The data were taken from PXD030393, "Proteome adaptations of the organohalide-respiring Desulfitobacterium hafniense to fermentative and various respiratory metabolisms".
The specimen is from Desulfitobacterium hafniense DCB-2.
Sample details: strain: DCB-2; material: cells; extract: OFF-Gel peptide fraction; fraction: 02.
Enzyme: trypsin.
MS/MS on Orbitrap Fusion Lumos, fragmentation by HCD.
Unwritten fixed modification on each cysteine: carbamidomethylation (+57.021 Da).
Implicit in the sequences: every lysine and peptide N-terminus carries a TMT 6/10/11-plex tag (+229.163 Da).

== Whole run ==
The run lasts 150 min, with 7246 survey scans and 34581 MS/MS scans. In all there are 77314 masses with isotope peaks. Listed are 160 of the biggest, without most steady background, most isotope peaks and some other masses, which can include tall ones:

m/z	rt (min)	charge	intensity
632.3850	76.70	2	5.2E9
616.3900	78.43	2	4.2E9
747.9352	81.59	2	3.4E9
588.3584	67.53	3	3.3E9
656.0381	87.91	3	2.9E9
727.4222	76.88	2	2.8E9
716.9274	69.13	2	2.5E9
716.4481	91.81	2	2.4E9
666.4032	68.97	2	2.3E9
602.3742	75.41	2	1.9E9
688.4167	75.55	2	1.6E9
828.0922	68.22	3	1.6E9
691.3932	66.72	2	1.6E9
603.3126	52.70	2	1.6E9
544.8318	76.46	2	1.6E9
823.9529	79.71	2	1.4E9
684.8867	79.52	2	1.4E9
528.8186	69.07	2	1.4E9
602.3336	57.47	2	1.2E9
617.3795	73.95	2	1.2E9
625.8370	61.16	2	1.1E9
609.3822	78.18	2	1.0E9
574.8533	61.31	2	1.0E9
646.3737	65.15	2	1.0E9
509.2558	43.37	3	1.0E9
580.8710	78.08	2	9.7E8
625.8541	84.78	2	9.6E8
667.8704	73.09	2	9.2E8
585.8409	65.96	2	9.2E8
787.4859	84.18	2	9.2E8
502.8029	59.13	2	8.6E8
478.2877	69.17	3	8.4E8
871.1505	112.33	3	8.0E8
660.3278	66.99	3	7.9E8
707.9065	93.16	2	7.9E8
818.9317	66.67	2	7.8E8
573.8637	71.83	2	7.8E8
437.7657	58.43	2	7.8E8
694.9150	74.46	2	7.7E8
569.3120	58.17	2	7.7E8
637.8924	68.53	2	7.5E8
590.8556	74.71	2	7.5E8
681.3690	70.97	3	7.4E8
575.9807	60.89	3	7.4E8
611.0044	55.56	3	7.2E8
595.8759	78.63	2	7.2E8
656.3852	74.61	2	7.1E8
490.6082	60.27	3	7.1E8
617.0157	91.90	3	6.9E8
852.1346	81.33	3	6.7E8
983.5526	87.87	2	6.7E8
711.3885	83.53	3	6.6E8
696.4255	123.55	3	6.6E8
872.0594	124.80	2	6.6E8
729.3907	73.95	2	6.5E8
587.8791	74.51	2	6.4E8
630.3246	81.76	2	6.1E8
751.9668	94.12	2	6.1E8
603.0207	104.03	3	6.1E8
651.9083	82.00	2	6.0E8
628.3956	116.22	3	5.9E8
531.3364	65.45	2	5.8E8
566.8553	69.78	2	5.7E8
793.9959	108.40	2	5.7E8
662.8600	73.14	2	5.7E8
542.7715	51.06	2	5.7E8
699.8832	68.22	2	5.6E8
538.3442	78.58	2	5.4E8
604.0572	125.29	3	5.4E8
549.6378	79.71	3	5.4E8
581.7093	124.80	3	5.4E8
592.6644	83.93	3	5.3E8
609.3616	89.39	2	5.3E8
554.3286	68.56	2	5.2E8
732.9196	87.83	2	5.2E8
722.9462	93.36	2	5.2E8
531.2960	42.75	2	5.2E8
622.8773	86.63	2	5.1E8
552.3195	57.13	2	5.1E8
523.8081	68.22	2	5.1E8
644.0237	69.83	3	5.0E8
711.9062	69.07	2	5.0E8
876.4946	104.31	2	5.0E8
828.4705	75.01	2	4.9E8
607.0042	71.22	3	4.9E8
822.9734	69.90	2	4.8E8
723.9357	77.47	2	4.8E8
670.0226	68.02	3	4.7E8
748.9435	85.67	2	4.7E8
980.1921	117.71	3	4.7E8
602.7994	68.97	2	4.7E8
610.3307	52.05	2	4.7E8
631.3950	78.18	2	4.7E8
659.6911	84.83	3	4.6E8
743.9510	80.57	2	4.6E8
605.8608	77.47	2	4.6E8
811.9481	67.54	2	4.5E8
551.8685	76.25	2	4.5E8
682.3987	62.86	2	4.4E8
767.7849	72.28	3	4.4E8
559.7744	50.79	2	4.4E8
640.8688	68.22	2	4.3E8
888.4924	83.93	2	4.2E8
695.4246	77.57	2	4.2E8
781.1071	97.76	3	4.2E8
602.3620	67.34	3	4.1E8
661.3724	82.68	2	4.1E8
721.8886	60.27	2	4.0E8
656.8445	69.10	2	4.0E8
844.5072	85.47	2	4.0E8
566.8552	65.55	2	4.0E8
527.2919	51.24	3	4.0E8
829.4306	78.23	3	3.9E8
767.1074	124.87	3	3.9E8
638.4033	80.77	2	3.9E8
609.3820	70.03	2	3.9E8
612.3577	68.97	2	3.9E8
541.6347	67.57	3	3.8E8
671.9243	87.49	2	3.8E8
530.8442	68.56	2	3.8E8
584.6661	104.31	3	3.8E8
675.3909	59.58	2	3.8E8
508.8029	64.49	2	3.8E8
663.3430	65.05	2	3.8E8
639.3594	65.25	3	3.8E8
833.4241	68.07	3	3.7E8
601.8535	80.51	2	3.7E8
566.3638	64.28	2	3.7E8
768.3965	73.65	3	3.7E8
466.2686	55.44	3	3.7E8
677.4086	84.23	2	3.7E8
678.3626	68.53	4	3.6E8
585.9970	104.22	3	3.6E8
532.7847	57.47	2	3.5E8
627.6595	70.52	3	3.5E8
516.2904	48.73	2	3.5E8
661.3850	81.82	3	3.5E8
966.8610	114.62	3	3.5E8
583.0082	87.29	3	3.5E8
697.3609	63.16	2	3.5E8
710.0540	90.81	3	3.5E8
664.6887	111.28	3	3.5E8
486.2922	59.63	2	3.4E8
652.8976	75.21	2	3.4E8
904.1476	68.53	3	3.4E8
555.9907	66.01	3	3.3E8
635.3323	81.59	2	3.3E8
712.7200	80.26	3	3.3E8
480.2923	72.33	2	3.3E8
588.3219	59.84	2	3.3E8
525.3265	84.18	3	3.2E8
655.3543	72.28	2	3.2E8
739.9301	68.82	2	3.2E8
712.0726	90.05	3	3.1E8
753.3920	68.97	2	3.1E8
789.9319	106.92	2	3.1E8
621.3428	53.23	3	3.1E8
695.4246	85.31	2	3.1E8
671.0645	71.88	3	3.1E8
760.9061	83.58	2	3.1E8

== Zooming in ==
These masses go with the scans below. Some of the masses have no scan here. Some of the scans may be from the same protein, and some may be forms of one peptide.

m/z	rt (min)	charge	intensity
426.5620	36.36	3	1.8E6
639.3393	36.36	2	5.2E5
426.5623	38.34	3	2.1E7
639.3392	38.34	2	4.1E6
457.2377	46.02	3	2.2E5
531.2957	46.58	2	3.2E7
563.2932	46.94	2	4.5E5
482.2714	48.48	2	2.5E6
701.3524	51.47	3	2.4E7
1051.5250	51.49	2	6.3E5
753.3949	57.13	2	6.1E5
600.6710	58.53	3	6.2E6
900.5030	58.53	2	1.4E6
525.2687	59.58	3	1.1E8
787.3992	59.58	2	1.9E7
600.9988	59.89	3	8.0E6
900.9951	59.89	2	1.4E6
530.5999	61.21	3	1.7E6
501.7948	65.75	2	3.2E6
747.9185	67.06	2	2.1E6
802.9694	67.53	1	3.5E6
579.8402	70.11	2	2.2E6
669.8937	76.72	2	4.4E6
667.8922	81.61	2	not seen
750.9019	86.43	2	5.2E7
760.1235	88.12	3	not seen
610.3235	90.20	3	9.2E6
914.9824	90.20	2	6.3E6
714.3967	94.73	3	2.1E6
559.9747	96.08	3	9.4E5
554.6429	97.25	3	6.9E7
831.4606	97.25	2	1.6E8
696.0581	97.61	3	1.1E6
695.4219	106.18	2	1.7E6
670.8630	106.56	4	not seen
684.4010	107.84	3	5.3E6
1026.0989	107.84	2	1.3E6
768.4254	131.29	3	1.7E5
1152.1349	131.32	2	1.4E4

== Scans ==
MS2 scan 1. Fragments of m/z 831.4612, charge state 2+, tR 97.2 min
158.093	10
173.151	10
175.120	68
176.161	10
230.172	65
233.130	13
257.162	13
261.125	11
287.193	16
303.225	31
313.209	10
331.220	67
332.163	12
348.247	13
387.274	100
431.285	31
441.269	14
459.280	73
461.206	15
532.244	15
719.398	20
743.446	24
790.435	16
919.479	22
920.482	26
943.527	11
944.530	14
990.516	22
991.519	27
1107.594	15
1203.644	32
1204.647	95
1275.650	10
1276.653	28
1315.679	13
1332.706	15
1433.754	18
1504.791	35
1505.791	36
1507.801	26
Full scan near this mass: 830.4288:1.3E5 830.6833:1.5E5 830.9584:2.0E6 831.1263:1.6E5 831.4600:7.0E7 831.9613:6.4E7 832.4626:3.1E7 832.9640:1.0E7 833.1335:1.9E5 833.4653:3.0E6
ID: TQPYAEAVADLVR
Confidence in the match: 0.99
Could also be: nothing close
Peak annotations:
mz,ion
158.093,y1-NH3
175.120,y1
230.172,cleaved tag
233.130,internal PY-CO
257.162,y2-NH3
261.125,internal PY
303.225,a1
331.220,b1
332.163,internal PYA
387.274,y3
431.285,a2
441.269,b2-H2O
459.280,b2
461.206,internal PYAE
532.244,internal PYAEA
719.398,b4
743.446,y7
790.435,b5
919.479,b6
943.527,y9
944.530,y9 13C
990.516,b7
991.519,b7 13C
1203.644,y11
1275.650,b10

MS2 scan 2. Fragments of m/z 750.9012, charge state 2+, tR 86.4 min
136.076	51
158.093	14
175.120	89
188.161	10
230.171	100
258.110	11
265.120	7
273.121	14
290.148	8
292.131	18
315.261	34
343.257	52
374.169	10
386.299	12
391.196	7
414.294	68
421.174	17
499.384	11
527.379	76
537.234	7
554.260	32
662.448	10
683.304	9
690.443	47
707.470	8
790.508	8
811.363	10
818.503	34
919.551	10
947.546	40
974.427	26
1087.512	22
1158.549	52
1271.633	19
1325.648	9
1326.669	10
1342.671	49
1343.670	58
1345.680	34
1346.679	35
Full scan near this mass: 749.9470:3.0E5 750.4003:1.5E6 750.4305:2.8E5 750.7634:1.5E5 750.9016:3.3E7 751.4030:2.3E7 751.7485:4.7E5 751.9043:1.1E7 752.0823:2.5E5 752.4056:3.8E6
ID: LALYQEYTDR
Confidence in the match: 0.99
Could also be: nothing close
Peak annotations:
mz,ion
136.076,imm Y
158.093,y1-NH3
175.120,y1
230.171,cleaved tag
258.110,internal QE
265.120,internal YT
273.121,y2-NH3
290.148,y2
292.131,internal YQ
315.261,a1
343.257,b1
374.169,y3-NH3
386.299,a2
391.196,y3
414.294,b2
421.174,internal YQE
499.384,a3
527.379,b3
537.234,y4-NH3
554.260,y4
662.448,a4
683.304,y5
690.443,b4
790.508,a5
811.363,y6
818.503,b5
919.551,a6
947.546,b6
974.427,y7
1087.512,y8
1158.549,y9

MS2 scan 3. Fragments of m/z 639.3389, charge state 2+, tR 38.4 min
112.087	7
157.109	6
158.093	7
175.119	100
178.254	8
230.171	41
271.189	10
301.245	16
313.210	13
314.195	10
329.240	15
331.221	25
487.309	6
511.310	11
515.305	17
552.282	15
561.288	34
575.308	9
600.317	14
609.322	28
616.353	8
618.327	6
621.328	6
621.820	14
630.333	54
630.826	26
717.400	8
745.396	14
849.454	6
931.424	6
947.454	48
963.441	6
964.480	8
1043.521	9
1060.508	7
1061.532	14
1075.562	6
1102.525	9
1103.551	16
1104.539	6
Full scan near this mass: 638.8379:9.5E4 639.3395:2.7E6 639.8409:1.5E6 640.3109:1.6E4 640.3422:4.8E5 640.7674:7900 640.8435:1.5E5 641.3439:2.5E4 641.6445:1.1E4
ID: VGETESDRR
Confidence in the match: 0.99
Could also be: nothing close
Peak annotations:
mz,ion
112.087,imm R-NH3
157.109,y1-H2O
158.093,y1-NH3
175.119,y1
230.171,cleaved tag
301.245,a1
313.210,y2-H2O
314.195,y2-NH3
329.240,b1
331.221,y2
487.309,a3
515.305,b3
552.282,b8++
616.353,b4
630.333,precursor-H2O++
630.826,precursor-NH3++
717.400,a5
745.396,b5
931.424,y8-H2O
947.454,b7
1075.562,a8
1103.551,b8

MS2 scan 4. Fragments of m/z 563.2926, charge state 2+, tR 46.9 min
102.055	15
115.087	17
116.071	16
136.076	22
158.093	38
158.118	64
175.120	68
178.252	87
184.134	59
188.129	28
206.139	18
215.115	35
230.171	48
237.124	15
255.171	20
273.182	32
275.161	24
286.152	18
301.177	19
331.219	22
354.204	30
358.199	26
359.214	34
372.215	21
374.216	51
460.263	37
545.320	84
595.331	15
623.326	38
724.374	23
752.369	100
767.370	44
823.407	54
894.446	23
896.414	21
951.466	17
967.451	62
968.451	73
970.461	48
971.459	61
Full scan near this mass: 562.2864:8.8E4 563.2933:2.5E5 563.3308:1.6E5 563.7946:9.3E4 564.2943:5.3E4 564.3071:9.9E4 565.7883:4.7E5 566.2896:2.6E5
ID: Q[Deamidated]TYEAAGR
Confidence in the match: 0.99
Could also be: nothing close
Peak annotations:
mz,ion
102.055,imm E
136.076,imm Y
158.093,y1-NH3
175.120,y1
215.115,y2-NH3
230.171,cleaved tag
286.152,y3-NH3
331.219,a1
359.214,b1
374.216,y4
460.263,b2
595.331,a3
623.326,b3
724.374,a4
752.369,b4
767.370,y7
823.407,b5
894.446,b6
951.466,b7

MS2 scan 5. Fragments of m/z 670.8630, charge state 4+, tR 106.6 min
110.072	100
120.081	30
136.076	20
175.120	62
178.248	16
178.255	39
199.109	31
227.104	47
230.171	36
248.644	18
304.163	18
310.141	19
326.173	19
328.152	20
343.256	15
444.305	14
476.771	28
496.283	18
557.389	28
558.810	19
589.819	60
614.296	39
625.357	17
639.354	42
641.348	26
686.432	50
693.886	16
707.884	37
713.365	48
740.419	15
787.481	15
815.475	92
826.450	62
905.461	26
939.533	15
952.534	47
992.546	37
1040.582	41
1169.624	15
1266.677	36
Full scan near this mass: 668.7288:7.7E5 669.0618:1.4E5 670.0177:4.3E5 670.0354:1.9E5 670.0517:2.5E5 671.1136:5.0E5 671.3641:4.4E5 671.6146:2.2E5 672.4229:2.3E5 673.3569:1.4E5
ID: TILEEHPEVHPETILVYFER
Confidence in the match: 0.98
Could also be: nothing close
Peak annotations:
mz,ion
110.072,imm H
120.081,imm F
136.076,imm Y
175.120,y1
199.109,internal PE-CO
227.104,internal PE
230.171,cleaved tag
304.163,y2
310.141,internal PET-H2O
326.173,internal PEV
328.152,internal PET
444.305,b2
476.771,b6++
557.389,b3
589.819,b8++
614.296,y4
639.354,b9++
686.432,b4
707.884,b10++
713.365,y5
787.481,a5
815.475,b5
826.450,y6
939.533,y7
952.534,b6
1040.582,y8
1169.624,y9
1266.677,y10

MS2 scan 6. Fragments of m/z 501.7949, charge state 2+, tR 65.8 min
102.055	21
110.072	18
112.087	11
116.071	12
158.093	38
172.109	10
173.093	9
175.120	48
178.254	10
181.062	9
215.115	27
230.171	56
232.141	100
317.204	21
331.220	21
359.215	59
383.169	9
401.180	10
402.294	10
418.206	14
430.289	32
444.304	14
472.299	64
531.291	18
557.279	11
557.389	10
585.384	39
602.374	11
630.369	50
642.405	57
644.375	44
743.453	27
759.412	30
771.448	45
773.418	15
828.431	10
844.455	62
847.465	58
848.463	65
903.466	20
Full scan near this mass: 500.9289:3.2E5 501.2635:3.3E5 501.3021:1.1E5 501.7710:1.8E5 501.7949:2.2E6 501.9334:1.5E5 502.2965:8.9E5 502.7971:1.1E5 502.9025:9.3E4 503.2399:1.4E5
ID: ELLGEGR
Confidence in the match: 0.99
Could also be: nothing close
Peak annotations:
mz,ion
102.055,imm E
112.087,imm R-NH3
158.093,y1-NH3
175.120,y1
215.115,y2-NH3
230.171,cleaved tag
232.141,y2
331.220,a1
359.215,b1
401.180,y4-NH3
418.206,y4
444.304,a2
472.299,b2
531.291,y5
557.389,a3
585.384,b3
642.405,b4
644.375,y6
743.453,a5
771.448,b5

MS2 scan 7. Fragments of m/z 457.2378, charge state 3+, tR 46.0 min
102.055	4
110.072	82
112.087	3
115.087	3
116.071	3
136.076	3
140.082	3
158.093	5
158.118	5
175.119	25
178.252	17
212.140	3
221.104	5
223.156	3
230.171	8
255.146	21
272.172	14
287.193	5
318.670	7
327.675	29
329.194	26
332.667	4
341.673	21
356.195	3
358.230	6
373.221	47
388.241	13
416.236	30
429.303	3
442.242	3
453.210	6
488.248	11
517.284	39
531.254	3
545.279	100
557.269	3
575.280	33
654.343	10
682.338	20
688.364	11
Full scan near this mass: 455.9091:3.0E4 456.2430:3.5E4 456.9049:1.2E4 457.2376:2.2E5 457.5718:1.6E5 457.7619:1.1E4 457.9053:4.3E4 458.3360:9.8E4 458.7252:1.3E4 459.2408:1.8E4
ID: GEEHLSN[Deamidated]TPR
Confidence in the match: 0.99
Could also be: nothing close
Peak annotations:
mz,ion
102.055,imm E
110.072,imm H
112.087,imm R-NH3
158.093,y1-NH3
175.119,y1
230.171,cleaved tag
255.146,y2-NH3
272.172,y2
287.193,b1
332.667,b4-H2O++
341.673,b4++
356.195,y3-NH3
373.221,y3
388.241,a2
416.236,b2
453.210,internal HLSN[Deamidated]
488.248,y4
517.284,a3
545.279,b3
557.269,y5-H2O
575.280,y5
654.343,a4
682.338,b4
688.364,y6

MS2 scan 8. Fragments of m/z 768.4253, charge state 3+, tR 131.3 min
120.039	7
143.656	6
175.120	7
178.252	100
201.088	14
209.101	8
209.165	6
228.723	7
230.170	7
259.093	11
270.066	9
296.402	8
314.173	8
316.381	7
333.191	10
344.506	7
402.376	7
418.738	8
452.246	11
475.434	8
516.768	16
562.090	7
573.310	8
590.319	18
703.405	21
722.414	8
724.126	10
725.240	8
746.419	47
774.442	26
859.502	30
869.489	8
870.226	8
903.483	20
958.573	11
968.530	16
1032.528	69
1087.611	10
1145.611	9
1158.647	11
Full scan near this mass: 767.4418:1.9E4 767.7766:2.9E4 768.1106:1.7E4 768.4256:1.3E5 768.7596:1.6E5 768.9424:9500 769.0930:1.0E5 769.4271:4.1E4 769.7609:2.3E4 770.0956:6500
ID: NM[Oxidation]VLAEELAEVLGATLAGTR
Confidence in the match: 0.99
Could also be: nothing close
Peak annotations:
mz,ion
175.120,y1
201.088,internal AE
230.170,cleaved tag
259.093,internal EE
314.173,internal LAE
333.191,y3
590.319,b3
703.405,b4
746.419,y8
774.442,b5
859.502,y9
903.483,b6
958.573,y10
968.530,b7-CH4SO
1032.528,b7
1087.611,y11
1145.611,b8
1158.647,y12

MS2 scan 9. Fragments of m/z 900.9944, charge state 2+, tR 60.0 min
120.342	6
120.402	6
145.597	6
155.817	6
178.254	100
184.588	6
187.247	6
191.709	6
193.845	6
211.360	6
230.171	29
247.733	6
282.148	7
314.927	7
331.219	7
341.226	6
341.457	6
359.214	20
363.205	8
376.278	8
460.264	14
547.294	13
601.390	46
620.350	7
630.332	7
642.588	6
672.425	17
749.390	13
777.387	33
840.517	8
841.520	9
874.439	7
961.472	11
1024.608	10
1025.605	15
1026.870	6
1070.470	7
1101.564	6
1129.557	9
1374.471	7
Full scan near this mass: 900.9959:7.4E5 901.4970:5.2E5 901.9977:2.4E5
ID: Q[Deamidated]TSTEPSPAAPGAK
Confidence in the match: 0.99
Could also be: nothing close
Peak annotations:
mz,ion
230.171,cleaved tag
282.148,internal PSP
331.219,a1
359.214,b1
376.278,y1
460.264,b2
547.294,b3
601.390,y4
630.332,b4-H2O
672.425,y5
749.390,a5
777.387,b5
840.517,y7
841.520,y7 13C
874.439,b6
961.472,b7
1024.608,y9
1101.564,a9
1129.557,b9

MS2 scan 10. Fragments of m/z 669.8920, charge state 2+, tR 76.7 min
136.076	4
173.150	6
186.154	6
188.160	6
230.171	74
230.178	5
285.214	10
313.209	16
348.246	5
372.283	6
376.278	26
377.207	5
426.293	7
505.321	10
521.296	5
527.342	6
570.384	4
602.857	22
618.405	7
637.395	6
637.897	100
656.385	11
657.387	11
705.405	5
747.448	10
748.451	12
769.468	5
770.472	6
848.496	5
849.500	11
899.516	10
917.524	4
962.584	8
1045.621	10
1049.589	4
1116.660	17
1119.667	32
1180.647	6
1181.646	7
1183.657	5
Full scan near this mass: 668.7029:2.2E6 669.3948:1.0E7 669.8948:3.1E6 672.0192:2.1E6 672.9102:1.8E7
ID: TW[Trp->Kynurenin]LAEEK
Confidence in the match: 0.40
Could also be: M[Oxidation]TISREK (0.10); none of these (0.50)
Peak annotations under the best match:
mz,ion
230.171,cleaved tag
376.278,y1
505.321,y2
521.296,b2
705.405,b4

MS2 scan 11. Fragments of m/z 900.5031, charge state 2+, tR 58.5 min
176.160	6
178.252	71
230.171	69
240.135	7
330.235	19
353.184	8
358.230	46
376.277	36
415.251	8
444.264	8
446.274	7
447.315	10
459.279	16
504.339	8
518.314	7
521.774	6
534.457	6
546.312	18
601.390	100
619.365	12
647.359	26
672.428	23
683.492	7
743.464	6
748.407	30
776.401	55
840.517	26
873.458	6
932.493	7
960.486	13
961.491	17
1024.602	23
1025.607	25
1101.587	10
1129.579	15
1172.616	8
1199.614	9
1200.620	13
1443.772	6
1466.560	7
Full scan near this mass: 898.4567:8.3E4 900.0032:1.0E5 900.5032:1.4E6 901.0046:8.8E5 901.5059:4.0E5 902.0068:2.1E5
Relative to scan 9, this peptide measures about 0.98 Da lighter. Recurring here: scan 9's y1, y4, y5, y7 and y9. Moved by the same mass: that scan's b1 to 358.230, b2 to 459.279, b3 to 546.312, b5 to 776.401, b6 to 873.458.
ID: QTSTEPSPAAPGAK
Confidence in the match: 0.99
Could also be: nothing close
Peak annotations:
mz,ion
230.171,cleaved tag
240.135,internal PAA
330.235,a1
353.184,internal PSPA
358.230,b1
376.277,y1
447.315,y2
459.279,b2
504.339,y3
518.314,a3
546.312,b3
601.390,y4
619.365,a4
647.359,b4
672.428,y5
743.464,y6
748.407,a5
776.401,b5
840.517,y7
873.458,b6
932.493,a7
960.486,b7
1024.602,y9
1025.607,y9 13C
1199.614,b10
1200.620,b10 13C

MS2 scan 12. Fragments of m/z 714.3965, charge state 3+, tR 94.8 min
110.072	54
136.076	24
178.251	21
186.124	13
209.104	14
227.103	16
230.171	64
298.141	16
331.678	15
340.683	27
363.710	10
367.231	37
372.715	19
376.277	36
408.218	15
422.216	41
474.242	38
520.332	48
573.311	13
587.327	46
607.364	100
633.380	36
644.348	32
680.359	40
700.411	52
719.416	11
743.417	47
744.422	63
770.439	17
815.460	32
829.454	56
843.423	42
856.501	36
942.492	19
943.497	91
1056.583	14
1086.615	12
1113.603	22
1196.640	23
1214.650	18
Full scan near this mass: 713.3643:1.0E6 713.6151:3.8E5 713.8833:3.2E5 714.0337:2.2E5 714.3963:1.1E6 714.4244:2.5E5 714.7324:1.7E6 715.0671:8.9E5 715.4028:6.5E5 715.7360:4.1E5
ID: DVEAVIPEAFAHGAEK
Confidence in the match: 0.90
Could also be: nothing close
Peak annotations:
mz,ion
110.072,imm H
230.171,cleaved tag
298.141,internal PEA
376.277,y1
573.311,b3
633.380,y4
644.348,b4
743.417,b5
770.439,y5
856.501,b6

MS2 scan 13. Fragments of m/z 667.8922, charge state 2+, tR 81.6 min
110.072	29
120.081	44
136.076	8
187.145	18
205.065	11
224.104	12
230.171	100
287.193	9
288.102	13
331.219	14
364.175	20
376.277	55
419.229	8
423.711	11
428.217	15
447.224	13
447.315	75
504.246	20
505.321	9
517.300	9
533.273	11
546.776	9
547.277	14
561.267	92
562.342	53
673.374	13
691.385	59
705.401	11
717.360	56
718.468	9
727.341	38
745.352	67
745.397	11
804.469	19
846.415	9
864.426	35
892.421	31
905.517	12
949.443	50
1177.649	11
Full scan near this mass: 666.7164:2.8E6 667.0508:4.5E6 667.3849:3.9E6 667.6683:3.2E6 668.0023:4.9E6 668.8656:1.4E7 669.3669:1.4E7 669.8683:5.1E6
ID: TWLAEEK
Confidence in the match: 0.90
Could also be: nothing close
Peak annotations:
mz,ion
230.171,cleaved tag
331.219,b1
376.277,y1
505.321,y2
517.300,b2
705.401,y4

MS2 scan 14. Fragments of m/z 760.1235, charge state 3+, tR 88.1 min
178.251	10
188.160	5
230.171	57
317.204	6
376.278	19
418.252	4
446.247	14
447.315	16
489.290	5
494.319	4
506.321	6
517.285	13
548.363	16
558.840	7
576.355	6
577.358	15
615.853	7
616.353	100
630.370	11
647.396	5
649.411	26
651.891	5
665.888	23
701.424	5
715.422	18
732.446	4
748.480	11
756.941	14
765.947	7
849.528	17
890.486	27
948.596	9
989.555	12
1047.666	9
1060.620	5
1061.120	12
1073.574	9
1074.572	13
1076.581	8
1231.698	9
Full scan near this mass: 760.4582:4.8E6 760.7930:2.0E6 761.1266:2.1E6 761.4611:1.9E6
ID: SEALKEDVVTVTTAK
Confidence in the match: 0.99
Could also be: nothing close
Peak annotations:
mz,ion
230.171,cleaved tag
317.204,b1
376.278,y1
418.252,a2
446.247,b2
447.315,y2
489.290,a3
494.319,b5++
517.285,b3
548.363,y3
558.840,b6++
616.353,b7++
630.370,b4
649.411,y4
665.888,b8++
715.422,b9++
748.480,y5
756.941,b10-H2O++
765.947,b10++
849.528,y6
948.596,y7
1047.666,y8
1231.698,b7

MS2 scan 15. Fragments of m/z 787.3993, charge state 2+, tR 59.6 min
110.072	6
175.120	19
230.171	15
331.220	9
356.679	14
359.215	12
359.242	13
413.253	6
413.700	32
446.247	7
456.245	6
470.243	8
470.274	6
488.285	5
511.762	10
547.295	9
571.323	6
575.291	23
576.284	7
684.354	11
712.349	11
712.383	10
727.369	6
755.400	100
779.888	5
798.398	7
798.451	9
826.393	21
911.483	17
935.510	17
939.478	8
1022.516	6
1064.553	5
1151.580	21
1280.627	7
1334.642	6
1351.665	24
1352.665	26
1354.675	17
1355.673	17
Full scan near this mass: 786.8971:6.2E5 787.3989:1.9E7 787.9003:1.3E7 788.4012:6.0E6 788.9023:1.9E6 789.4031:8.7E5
ID: ESEHNIM[Oxidation]EALR
Confidence in the match: 0.99
Could also be: nothing close
Peak annotations:
mz,ion
110.072,imm H
175.120,y1
230.171,cleaved tag
331.220,a1
359.215,b1
359.242,y3
413.700,b5++
446.247,b2
470.243,b6++
470.274,y4-H2O
488.285,y4
547.295,a3
571.323,y5-CH4SO
575.291,b3
684.354,a4
712.349,b4
755.400,precursor-CH4SO++
798.398,a5
798.451,y7-CH4SO
826.393,b5
911.483,a6
935.510,y8-CH4SO
939.478,b6
1022.516,b7-CH4SO
1064.553,y9-CH4SO
1151.580,y10-CH4SO

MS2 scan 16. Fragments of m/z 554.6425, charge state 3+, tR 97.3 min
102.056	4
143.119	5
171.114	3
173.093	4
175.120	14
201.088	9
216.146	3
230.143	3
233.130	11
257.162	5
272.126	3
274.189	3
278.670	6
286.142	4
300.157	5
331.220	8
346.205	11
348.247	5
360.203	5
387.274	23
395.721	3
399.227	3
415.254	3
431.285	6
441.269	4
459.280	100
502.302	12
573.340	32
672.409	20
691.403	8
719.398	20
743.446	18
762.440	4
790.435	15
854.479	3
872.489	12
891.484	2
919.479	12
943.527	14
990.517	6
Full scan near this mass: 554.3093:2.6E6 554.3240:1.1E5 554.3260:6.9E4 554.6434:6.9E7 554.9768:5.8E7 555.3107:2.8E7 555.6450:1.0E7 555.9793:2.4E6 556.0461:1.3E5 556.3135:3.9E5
The same neutral mass as scan 1, at another charge and at about the same time. Shared peaks include scan 1's b4, b5, b6, b7, y1, y3, y7 and y9.
ID: TQPYAEAVADLVR
Confidence in the match: 0.99
Could also be: nothing close
Peak annotations:
mz,ion
102.056,imm E
143.119,internal AV-CO
171.114,internal AV
173.093,internal AE-CO
175.120,y1
201.088,internal AE
257.162,y2-NH3
272.126,internal AEA
274.189,y2
286.142,internal VAD
300.157,internal EAV
331.220,b1
387.274,y3
399.227,internal VADL
431.285,a2
441.269,b2-H2O
459.280,b2
502.302,y4
573.340,y5
672.409,y6
691.403,a4
719.398,b4
743.446,y7
762.440,a5
790.435,b5
854.479,y8-H2O
872.489,y8
891.484,a6
919.479,b6
943.527,y9
990.517,b7

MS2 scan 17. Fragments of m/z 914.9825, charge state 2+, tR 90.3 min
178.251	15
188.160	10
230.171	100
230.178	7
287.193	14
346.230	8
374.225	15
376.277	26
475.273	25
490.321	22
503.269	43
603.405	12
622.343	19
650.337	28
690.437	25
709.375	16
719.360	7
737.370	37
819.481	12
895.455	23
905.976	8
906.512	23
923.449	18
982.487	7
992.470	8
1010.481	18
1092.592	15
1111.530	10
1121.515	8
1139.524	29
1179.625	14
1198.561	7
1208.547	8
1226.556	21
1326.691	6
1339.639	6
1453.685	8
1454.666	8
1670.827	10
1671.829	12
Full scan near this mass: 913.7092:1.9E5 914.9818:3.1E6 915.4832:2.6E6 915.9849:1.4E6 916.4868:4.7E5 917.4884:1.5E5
ID: GSEFSWSESLNK
Confidence in the match: 0.99
Could also be: nothing close
Peak annotations:
mz,ion
230.171,cleaved tag
287.193,b1
346.230,a2
374.225,b2
376.277,y1
475.273,a3
490.321,y2
503.269,b3
603.405,y3
622.343,a4
650.337,b4
690.437,y4
709.375,a5
719.360,b5-H2O
737.370,b5
819.481,y5
895.455,a6
905.976,precursor-H2O++
906.512,y6
923.449,b6
982.487,a7
992.470,b7-H2O
1010.481,b7
1092.592,y7
1111.530,a8
1121.515,b8-H2O
1139.524,b8
1179.625,y8
1198.561,a9
1208.547,b9-H2O
1226.556,b9
1326.691,y9
1339.639,b10
1453.685,b11

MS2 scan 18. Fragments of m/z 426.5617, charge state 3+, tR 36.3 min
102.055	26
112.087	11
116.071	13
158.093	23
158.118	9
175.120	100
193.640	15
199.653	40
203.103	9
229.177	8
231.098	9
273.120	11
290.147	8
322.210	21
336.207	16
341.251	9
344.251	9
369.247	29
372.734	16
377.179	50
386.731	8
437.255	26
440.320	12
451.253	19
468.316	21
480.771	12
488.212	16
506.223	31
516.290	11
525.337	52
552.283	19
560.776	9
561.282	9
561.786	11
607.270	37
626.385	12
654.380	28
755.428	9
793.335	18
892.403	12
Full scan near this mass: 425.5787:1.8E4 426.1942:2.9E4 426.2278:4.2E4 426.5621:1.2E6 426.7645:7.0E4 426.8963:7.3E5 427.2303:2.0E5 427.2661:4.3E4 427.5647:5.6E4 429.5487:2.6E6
ID: RVGETESDR
Confidence in the match: 0.99
Could also be: nothing close
Peak annotations:
mz,ion
102.055,imm E
112.087,imm R-NH3
158.093,y1-NH3
175.120,y1
193.640,b1++
203.103,internal ET-CO
231.098,internal ET
273.120,y2-NH3
290.147,y2
336.207,b4++
377.179,y3
386.731,b5++
451.253,b6++
468.316,b2-NH3
488.212,y4-H2O
506.223,y4
525.337,b3-NH3
552.283,b8++
607.270,y5
654.380,b4-NH3
755.428,b5-NH3
793.335,y7
892.403,y8

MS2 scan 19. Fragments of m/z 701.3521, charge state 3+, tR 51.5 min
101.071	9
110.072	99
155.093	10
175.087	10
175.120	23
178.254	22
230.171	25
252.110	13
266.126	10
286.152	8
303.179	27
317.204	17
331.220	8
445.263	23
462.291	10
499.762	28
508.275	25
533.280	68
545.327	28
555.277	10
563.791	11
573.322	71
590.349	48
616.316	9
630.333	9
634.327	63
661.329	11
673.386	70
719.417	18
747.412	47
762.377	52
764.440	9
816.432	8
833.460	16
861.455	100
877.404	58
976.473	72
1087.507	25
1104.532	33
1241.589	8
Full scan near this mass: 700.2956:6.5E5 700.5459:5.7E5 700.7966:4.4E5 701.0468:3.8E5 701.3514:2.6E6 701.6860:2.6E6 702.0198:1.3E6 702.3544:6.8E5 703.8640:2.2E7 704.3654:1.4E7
ID: TSDTLNHQVDTTQEQR
Confidence in the match: 0.99
Could also be: nothing close
Peak annotations:
mz,ion
101.071,imm Q
110.072,imm H
175.120,y1
230.171,cleaved tag
252.110,internal NH
266.126,internal HQ
286.152,y2-NH3
303.179,y2
331.220,b1
499.762,b7++
533.280,b3
555.277,b8-NH3++
563.791,b8++
616.316,b4-H2O
634.327,b4
661.329,y5
719.417,a5
747.412,b5
762.377,y6
833.460,a6
861.455,b6
877.404,y7
976.473,y8
1087.507,y9-NH3
1104.532,y9
1241.589,y10

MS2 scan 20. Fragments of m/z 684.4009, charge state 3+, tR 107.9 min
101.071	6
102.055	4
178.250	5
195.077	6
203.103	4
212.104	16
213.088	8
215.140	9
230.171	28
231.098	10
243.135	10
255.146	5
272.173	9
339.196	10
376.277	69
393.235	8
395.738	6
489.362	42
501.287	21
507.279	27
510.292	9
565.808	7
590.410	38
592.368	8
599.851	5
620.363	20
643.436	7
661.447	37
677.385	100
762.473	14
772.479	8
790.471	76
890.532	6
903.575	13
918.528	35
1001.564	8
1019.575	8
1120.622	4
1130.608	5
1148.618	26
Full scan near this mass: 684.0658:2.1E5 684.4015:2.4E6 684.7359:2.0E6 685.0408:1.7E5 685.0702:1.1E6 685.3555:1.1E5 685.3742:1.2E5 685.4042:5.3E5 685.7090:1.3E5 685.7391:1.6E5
ID: YNLGLQTELEATLK
Confidence in the match: 0.99
Could also be: nothing close
Peak annotations:
mz,ion
101.071,imm Q
102.055,imm E
203.103,internal TE-CO
213.088,internal TE-H2O
215.140,internal TL
230.171,cleaved tag
231.098,internal TE
243.135,internal EL
376.277,y1
393.235,b1
489.362,y2
507.279,b2
590.410,y3
592.368,a3
620.363,b3
643.436,y4-H2O
661.447,y4
677.385,b4
762.473,a5
772.479,y5-H2O
790.471,b5
890.532,a6
903.575,y6
918.528,b6
1001.564,b7-H2O
1019.575,b7
1120.622,a8
1130.608,b8-H2O
1148.618,b8

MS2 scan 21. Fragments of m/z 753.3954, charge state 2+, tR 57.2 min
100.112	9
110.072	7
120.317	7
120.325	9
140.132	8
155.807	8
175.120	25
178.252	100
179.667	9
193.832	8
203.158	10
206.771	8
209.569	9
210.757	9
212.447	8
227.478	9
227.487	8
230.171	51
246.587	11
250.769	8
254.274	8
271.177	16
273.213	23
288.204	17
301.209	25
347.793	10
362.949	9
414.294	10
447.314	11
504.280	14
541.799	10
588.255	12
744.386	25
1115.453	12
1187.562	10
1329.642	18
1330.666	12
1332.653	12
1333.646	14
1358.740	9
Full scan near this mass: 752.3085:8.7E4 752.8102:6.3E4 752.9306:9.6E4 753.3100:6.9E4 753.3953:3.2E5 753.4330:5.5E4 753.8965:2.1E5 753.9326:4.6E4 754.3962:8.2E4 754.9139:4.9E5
ID: no confident match

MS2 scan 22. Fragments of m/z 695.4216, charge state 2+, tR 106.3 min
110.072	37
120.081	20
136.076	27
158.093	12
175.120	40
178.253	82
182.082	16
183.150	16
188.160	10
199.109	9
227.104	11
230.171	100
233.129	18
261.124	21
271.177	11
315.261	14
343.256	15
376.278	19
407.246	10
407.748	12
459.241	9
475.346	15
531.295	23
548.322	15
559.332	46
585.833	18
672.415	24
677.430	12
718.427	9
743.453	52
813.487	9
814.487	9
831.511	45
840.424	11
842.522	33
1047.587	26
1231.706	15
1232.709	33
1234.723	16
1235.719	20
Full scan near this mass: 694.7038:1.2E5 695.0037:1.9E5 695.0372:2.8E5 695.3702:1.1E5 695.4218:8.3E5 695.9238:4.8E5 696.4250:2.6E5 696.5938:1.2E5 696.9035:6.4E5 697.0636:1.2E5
ID: LTDLAVPYLR
Confidence in the match: 0.99
Could also be: nothing close
Peak annotations:
mz,ion
136.076,imm Y
158.093,y1-NH3
175.120,y1
230.171,cleaved tag
233.129,internal PY-CO
261.124,internal PY
271.177,y2-NH3
315.261,a1
343.256,b1
407.748,y7-NH3++
531.295,y4-NH3
548.322,y4
559.332,b3
672.415,b4
718.427,y6
743.453,b5
814.487,y7-NH3
831.511,y7
842.522,b6
1047.587,y9

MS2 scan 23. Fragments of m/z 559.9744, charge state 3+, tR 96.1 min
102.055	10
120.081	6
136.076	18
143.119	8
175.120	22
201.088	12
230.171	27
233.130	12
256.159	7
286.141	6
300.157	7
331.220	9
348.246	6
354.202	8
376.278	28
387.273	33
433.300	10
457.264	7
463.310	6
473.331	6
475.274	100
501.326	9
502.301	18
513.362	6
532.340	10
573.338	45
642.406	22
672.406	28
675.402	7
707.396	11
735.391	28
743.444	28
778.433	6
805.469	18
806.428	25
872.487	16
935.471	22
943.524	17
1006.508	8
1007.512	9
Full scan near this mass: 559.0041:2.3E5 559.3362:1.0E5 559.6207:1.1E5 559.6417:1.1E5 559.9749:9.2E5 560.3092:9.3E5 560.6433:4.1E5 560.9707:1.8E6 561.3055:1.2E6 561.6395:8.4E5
ID: no peptide assigned

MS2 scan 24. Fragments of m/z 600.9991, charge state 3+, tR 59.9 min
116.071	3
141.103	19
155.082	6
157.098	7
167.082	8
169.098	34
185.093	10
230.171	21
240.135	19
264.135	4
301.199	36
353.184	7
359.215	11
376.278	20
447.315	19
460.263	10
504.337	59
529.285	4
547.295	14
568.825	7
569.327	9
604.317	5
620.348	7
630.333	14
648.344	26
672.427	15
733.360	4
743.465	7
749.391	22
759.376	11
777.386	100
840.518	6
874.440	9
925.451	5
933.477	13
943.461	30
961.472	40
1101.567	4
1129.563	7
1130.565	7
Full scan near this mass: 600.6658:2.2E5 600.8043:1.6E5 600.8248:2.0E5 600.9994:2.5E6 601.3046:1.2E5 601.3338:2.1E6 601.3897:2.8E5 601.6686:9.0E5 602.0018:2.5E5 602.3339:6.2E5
Same neutral mass as scan 9, in a different charge state and at about the same time. Shared peaks include that scan's b3, b5, b6, b7, b9, y1, y5 and y7.
ID: Q[Deamidated]TSTEPSPAAPGAK
Confidence in the match: 0.99
Could also be: nothing close
Peak annotations:
mz,ion
141.103,internal PA-CO
155.082,internal PG
157.098,internal PS-CO
167.082,internal PS-H2O
169.098,internal PA
185.093,internal PS
230.171,cleaved tag
240.135,internal PAA
301.199,y4++
353.184,internal PSPA
359.215,b1
376.278,y1
447.315,y2
460.263,b2
504.337,y3
529.285,b3-H2O
547.295,b3
620.348,a4
630.333,b4-H2O
648.344,b4
672.427,y5
743.465,y6
749.391,a5
759.376,b5-H2O
777.386,b5
840.518,y7
874.440,b6
933.477,a7
943.461,b7-H2O
961.472,b7
1101.567,a9
1129.563,b9
1130.565,b9 13C

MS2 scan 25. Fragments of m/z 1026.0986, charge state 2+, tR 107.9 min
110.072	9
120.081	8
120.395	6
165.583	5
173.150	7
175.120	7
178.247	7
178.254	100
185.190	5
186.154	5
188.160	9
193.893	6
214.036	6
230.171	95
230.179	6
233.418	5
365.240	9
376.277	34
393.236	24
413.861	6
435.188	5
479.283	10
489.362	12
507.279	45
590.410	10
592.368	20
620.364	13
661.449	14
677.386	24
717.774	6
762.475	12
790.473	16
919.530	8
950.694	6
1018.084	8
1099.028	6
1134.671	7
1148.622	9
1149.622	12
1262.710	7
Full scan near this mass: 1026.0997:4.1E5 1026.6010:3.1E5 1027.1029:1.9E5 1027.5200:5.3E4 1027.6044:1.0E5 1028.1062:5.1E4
The same neutral mass as scan 20, at another charge and at about the same time. The peaks in common include that scan's b3, b4, b5, b8, y1, y2, y3 and y4.
ID: YNLGLQTELEATLK
Confidence in the match: 0.99
Could also be: nothing close
Peak annotations:
mz,ion
230.171,cleaved tag
365.240,a1
376.277,y1
393.236,b1
479.283,a2
489.362,y2
507.279,b2
590.410,y3
592.368,a3
620.364,b3
661.449,y4
677.386,b4
762.475,a5
790.473,b5
1148.622,b8
1149.622,b8 13C

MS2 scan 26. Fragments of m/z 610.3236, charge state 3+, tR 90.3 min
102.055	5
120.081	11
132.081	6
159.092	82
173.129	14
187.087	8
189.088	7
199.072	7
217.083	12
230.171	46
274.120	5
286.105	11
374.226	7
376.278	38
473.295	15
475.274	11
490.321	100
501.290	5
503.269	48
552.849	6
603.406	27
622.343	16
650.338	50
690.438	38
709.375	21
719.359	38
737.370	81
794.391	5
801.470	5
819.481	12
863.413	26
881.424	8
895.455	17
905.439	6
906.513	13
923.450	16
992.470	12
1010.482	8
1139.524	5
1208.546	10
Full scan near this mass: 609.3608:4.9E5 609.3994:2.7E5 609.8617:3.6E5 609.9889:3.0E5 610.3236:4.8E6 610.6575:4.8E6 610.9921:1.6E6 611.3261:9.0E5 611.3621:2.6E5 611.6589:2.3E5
The same neutral mass as scan 17, in a different charge state and at about the same time. The peaks in common include scan 17's b7, b8, y1, y2, y3, y4, y5 and y6.
ID: GSEFSWSESLNK
Confidence in the match: 0.99
Could also be: nothing close
Peak annotations:
mz,ion
102.055,imm E
120.081,imm F
159.092,imm W
189.088,internal SE-CO
199.072,internal SE-H2O
217.083,internal SE
230.171,cleaved tag
274.120,internal SW
374.226,b2
376.278,y1
473.295,y2-NH3
475.274,a3
490.321,y2
503.269,b3
603.406,y3
622.343,a4
650.338,b4
690.438,y4
709.375,a5
719.359,b5-H2O
737.370,b5
801.470,y5-H2O
819.481,y5
895.455,a6
905.439,b6-H2O
906.513,y6
923.450,b6
992.470,b7-H2O
1010.482,b7
1139.524,b8
1208.546,b9-H2O

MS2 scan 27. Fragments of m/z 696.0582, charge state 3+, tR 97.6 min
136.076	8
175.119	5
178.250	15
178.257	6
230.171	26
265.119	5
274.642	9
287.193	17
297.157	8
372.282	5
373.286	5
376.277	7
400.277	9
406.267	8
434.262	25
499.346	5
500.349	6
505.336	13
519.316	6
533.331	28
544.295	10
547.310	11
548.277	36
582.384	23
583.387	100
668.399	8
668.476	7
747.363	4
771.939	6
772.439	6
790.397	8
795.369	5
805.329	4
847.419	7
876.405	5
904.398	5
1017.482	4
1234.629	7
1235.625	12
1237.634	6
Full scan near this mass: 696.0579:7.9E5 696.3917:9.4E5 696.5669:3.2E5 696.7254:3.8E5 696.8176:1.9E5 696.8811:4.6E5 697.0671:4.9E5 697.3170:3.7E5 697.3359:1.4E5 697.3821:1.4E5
ID: QADPERLTDLAVPYLR
Confidence in the match: 0.40
Could also be: none of these (0.60)
Peak annotations:
mz,ion
136.076,imm Y
175.119,y1
230.171,cleaved tag
544.295,b3
771.939,y13++
772.439,y13++ 13C
1237.634,b9-H2O

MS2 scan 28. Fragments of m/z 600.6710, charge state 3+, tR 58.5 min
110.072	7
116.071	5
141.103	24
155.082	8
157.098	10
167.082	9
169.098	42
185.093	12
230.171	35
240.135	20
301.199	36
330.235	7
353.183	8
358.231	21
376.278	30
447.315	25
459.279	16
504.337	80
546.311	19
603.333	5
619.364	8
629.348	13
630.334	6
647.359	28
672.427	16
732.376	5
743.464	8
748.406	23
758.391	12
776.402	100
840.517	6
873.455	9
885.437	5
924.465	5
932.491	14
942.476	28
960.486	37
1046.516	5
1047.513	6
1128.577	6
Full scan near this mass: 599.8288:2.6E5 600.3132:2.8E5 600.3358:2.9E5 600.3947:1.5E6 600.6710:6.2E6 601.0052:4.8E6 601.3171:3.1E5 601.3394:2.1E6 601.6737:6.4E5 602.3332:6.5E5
Same neutral mass as scan 11, in a different charge state and at about the same time. Shared peaks include scan 11's b6, b7, y1, y2, y3, y5, y6 and y7.
ID: QTSTEPSPAAPGAK
Confidence in the match: 0.99
Could also be: nothing close
Peak annotations:
mz,ion
141.103,internal PA-CO
155.082,internal PG
157.098,internal PS-CO
167.082,internal PS-H2O
169.098,internal PA
185.093,internal PS
230.171,cleaved tag
240.135,internal PAA
301.199,y4++
330.235,a1
353.183,internal PSPA
358.231,b1
376.278,y1
447.315,y2
459.279,b2
504.337,y3
546.311,b3
619.364,a4
629.348,b4-H2O
630.334,b4-NH3
647.359,b4
672.427,y5
743.464,y6
748.406,a5
758.391,b5-H2O
776.402,b5
840.517,y7
873.455,b6
932.491,a7
942.476,b7-H2O
960.486,b7
1128.577,b9

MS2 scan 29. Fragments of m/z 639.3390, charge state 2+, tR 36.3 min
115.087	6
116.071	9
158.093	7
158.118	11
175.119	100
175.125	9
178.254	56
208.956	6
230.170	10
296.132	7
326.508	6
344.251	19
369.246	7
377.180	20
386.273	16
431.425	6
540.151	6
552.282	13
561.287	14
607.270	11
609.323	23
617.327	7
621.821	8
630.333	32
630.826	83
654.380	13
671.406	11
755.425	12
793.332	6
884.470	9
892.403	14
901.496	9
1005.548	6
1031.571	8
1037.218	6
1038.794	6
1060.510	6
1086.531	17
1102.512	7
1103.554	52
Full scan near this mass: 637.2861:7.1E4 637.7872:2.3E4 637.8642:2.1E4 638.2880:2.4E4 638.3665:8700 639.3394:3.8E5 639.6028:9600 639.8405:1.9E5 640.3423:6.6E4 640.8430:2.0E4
The same neutral mass as scan 18, in a different charge state and at about the same time. Recurring here: scan 18's b8++, y1, y3, y5, y7 and y8.
ID: RVGETESDR
Confidence in the match: 0.99
Could also be: nothing close
Peak annotations:
mz,ion
158.093,y1-NH3
175.119,y1
230.170,cleaved tag
377.180,y3
386.273,b1
552.282,b8++
607.270,y5
630.333,precursor-H2O++
630.826,precursor-NH3++
654.380,b4-NH3
671.406,b4
755.425,b5-NH3
793.332,y7
884.470,b6-NH3
892.403,y8
901.496,b6
1086.531,b8-NH3
1103.554,b8

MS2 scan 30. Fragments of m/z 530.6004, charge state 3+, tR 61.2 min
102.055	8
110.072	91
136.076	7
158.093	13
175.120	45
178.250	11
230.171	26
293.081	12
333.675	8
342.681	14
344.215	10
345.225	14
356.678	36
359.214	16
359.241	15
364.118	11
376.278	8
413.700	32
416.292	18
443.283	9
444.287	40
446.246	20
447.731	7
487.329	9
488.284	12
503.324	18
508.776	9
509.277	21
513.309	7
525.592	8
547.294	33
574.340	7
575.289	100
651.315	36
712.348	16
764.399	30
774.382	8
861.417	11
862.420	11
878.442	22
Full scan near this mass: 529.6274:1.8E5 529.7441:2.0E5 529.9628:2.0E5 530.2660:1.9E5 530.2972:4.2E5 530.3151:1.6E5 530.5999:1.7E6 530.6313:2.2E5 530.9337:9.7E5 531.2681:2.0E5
Against scan 15, the neutral mass is about 16.00 Da heavier. Recurring here: that scan's b1, b2, b3, b4, b5++, y1, y3 and y4.
ID: ESEHNIM[Dioxidation]EALR
Confidence in the match: 0.90
Could also be: nothing close
Peak annotations:
mz,ion
102.055,imm E
110.072,imm H
158.093,y1-NH3
175.120,y1
230.171,cleaved tag
293.081,internal M[Dioxidation]E
356.678,b4++
359.214,b1
359.241,y3
364.118,internal M[Dioxidation]EA
413.700,b5++
446.246,b2
488.284,y4
547.294,a3
575.289,b3
651.315,y5
712.348,b4
764.399,y6
861.417,y7-NH3
862.420,y7-NH3 13C
878.442,y7

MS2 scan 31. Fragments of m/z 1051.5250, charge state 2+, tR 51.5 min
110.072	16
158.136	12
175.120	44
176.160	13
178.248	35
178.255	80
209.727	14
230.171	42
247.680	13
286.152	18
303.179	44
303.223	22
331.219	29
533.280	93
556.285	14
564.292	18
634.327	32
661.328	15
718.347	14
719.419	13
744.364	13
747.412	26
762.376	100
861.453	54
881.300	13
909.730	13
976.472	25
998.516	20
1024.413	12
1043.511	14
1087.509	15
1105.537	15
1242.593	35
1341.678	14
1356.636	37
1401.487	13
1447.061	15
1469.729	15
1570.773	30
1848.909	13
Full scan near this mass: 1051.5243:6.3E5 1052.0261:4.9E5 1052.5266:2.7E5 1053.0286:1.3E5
The same neutral mass as scan 19, in a different charge state and at about the same time. The peaks in common include that scan's b4, b5, b6, y1, y2, y5, y6 and y8.
ID: TSDTLNHQVDTTQEQR
Confidence in the match: 0.99
Could also be: nothing close
Peak annotations:
mz,ion
110.072,imm H
175.120,y1
230.171,cleaved tag
286.152,y2-NH3
303.179,y2
303.223,a1
331.219,b1
533.280,b3
634.327,b4
661.328,y5
719.419,a5
744.364,y6-H2O
747.412,b5
762.376,y6
861.453,b6
976.472,y8
998.516,b7
1087.509,y9-NH3

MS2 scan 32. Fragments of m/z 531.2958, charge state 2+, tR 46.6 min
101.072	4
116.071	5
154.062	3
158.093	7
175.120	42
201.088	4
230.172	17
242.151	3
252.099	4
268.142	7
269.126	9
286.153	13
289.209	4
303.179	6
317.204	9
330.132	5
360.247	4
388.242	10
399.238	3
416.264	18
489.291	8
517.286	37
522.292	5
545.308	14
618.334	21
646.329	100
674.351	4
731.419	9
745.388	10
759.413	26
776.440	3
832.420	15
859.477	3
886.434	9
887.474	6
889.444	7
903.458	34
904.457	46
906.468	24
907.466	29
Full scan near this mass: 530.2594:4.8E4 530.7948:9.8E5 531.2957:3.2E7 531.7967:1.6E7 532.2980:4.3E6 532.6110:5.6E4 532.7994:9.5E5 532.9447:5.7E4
ID: SAEEIQR
Confidence in the match: 0.99
Could also be: nothing close
Peak annotations:
mz,ion
101.072,imm Q
158.093,y1-NH3
175.120,y1
201.088,internal AE
230.172,cleaved tag
242.151,internal IQ
286.153,y2-NH3
289.209,a1
303.179,y2
317.204,b1
330.132,internal AEE
360.247,a2
388.242,b2
399.238,y3-NH3
416.264,y3
489.291,a3
517.286,b3
522.292,precursor-H2O++
545.308,y4
618.334,a4
646.329,b4
674.351,y5
731.419,a5
745.388,y6
759.413,b5
859.477,a6
887.474,b6

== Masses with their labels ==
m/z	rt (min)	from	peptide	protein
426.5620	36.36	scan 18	RVGETESDR	Flagellar M-ring protein (B8FTR6)
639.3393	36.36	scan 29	RVGETESDR	Flagellar M-ring protein (B8FTR6)
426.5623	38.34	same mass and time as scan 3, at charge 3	VGETESDRR	Flagellar M-ring protein (B8FTR6)
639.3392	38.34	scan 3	VGETESDRR	Flagellar M-ring protein (B8FTR6)
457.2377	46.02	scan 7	GEEHLSN[Deamidated]TPR	gltX
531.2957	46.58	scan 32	SAEEIQR	Flagellar M-ring protein (B8FTR6)
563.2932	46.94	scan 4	Q[Deamidated]TYEAAGR	gltX
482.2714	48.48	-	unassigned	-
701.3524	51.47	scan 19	TSDTLNHQVDTTQEQR	Flagellar M-ring protein (B8FTR6)
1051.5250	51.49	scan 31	TSDTLNHQVDTTQEQR	Flagellar M-ring protein (B8FTR6)
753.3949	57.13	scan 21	unassigned	-
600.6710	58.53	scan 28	QTSTEPSPAAPGAK	Electron transfer flavoprotein alpha/beta-subunit (B8FX80)
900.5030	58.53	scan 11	QTSTEPSPAAPGAK	Electron transfer flavoprotein alpha/beta-subunit (B8FX80)
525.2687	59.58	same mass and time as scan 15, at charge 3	ESEHNIM[Oxidation]EALR	gltX
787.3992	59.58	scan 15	ESEHNIM[Oxidation]EALR	gltX
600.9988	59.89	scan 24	Q[Deamidated]TSTEPSPAAPGAK	Electron transfer flavoprotein alpha/beta-subunit (B8FX80)
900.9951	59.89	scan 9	Q[Deamidated]TSTEPSPAAPGAK	Electron transfer flavoprotein alpha/beta-subunit (B8FX80)
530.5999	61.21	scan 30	ESEHNIM[Dioxidation]EALR	gltX
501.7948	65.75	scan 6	ELLGEGR	Electron transfer flavoprotein alpha/beta-subunit (B8FX80)
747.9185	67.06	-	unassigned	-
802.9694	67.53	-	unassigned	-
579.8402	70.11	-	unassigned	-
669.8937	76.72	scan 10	TW[Trp->Kynurenin]LAEEK (only a guess)	Flagellar M-ring protein (B8FTR6), if the peptide is right
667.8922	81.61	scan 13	TWLAEEK	Flagellar M-ring protein (B8FTR6)
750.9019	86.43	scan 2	LALYQEYTDR	gltX
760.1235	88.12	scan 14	SEALKEDVVTVTTAK	MscS Mechanosensitive ion channel (B8FYB8)
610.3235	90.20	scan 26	GSEFSWSESLNK	Flagellar M-ring protein (B8FTR6)
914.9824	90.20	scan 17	GSEFSWSESLNK	Flagellar M-ring protein (B8FTR6)
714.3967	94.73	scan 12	DVEAVIPEAFAHGAEK	Electron transfer flavoprotein alpha/beta-subunit (B8FX80)
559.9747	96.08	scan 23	unassigned	-
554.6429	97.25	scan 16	TQPYAEAVADLVR	Electron transfer flavoprotein alpha/beta-subunit (B8FX80)
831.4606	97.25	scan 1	TQPYAEAVADLVR	Electron transfer flavoprotein alpha/beta-subunit (B8FX80)
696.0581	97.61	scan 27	QADPERLTDLAVPYLR (only a guess)	gltX, if the peptide is right
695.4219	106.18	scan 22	LTDLAVPYLR	gltX
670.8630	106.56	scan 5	TILEEHPEVHPETILVYFER	MscS Mechanosensitive ion channel (B8FYB8)
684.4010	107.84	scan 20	YNLGLQTELEATLK	Flagellar M-ring protein (B8FTR6)
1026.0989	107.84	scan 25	YNLGLQTELEATLK	Flagellar M-ring protein (B8FTR6)
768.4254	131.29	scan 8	NM[Oxidation]VLAEELAEVLGATLAGTR	Electron transfer flavoprotein alpha/beta-subunit (B8FX80)
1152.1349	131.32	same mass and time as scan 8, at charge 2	NM[Oxidation]VLAEELAEVLGATLAGTR	Electron transfer flavoprotein alpha/beta-subunit (B8FX80)

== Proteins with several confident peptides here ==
- Scans 1, 6, 8, 9, 11, 12, 16, 24 and 28: 5 peptides of Electron transfer flavoprotein alpha/beta-subunit (Dhaf_2775, B8FX80). These scans cover residues 68-81, 115-121, 139-154, 168-180 and 318-337 of its 428 residues.
- Scans 2, 4, 7, 15, 22 and 30: 5 peptides of Glutamate--tRNA ligase (gltX, Q250Q8). These scans cover residues 51-61, 86-95, 141-148, 212-221 and 332-341 of its 488 residues. Scan 27 may belong here too.
- Scans 3, 13, 17, 18, 19, 20, 25, 26, 29, 31 and 32: 7 peptides of Flagellar M-ring protein (Dhaf_4150, B8FTR6). These scans cover residues 107-118, 120-129, 132-145, 334-349, 501-507 and 531-537 of its 537 residues. Scan 10 may belong here too.
- Scans 5 and 14: 2 peptides of MscS Mechanosensitive ion channel (Dhaf_0942, B8FYB8). These scans cover residues 285-304 and 362-376 of its 377 residues.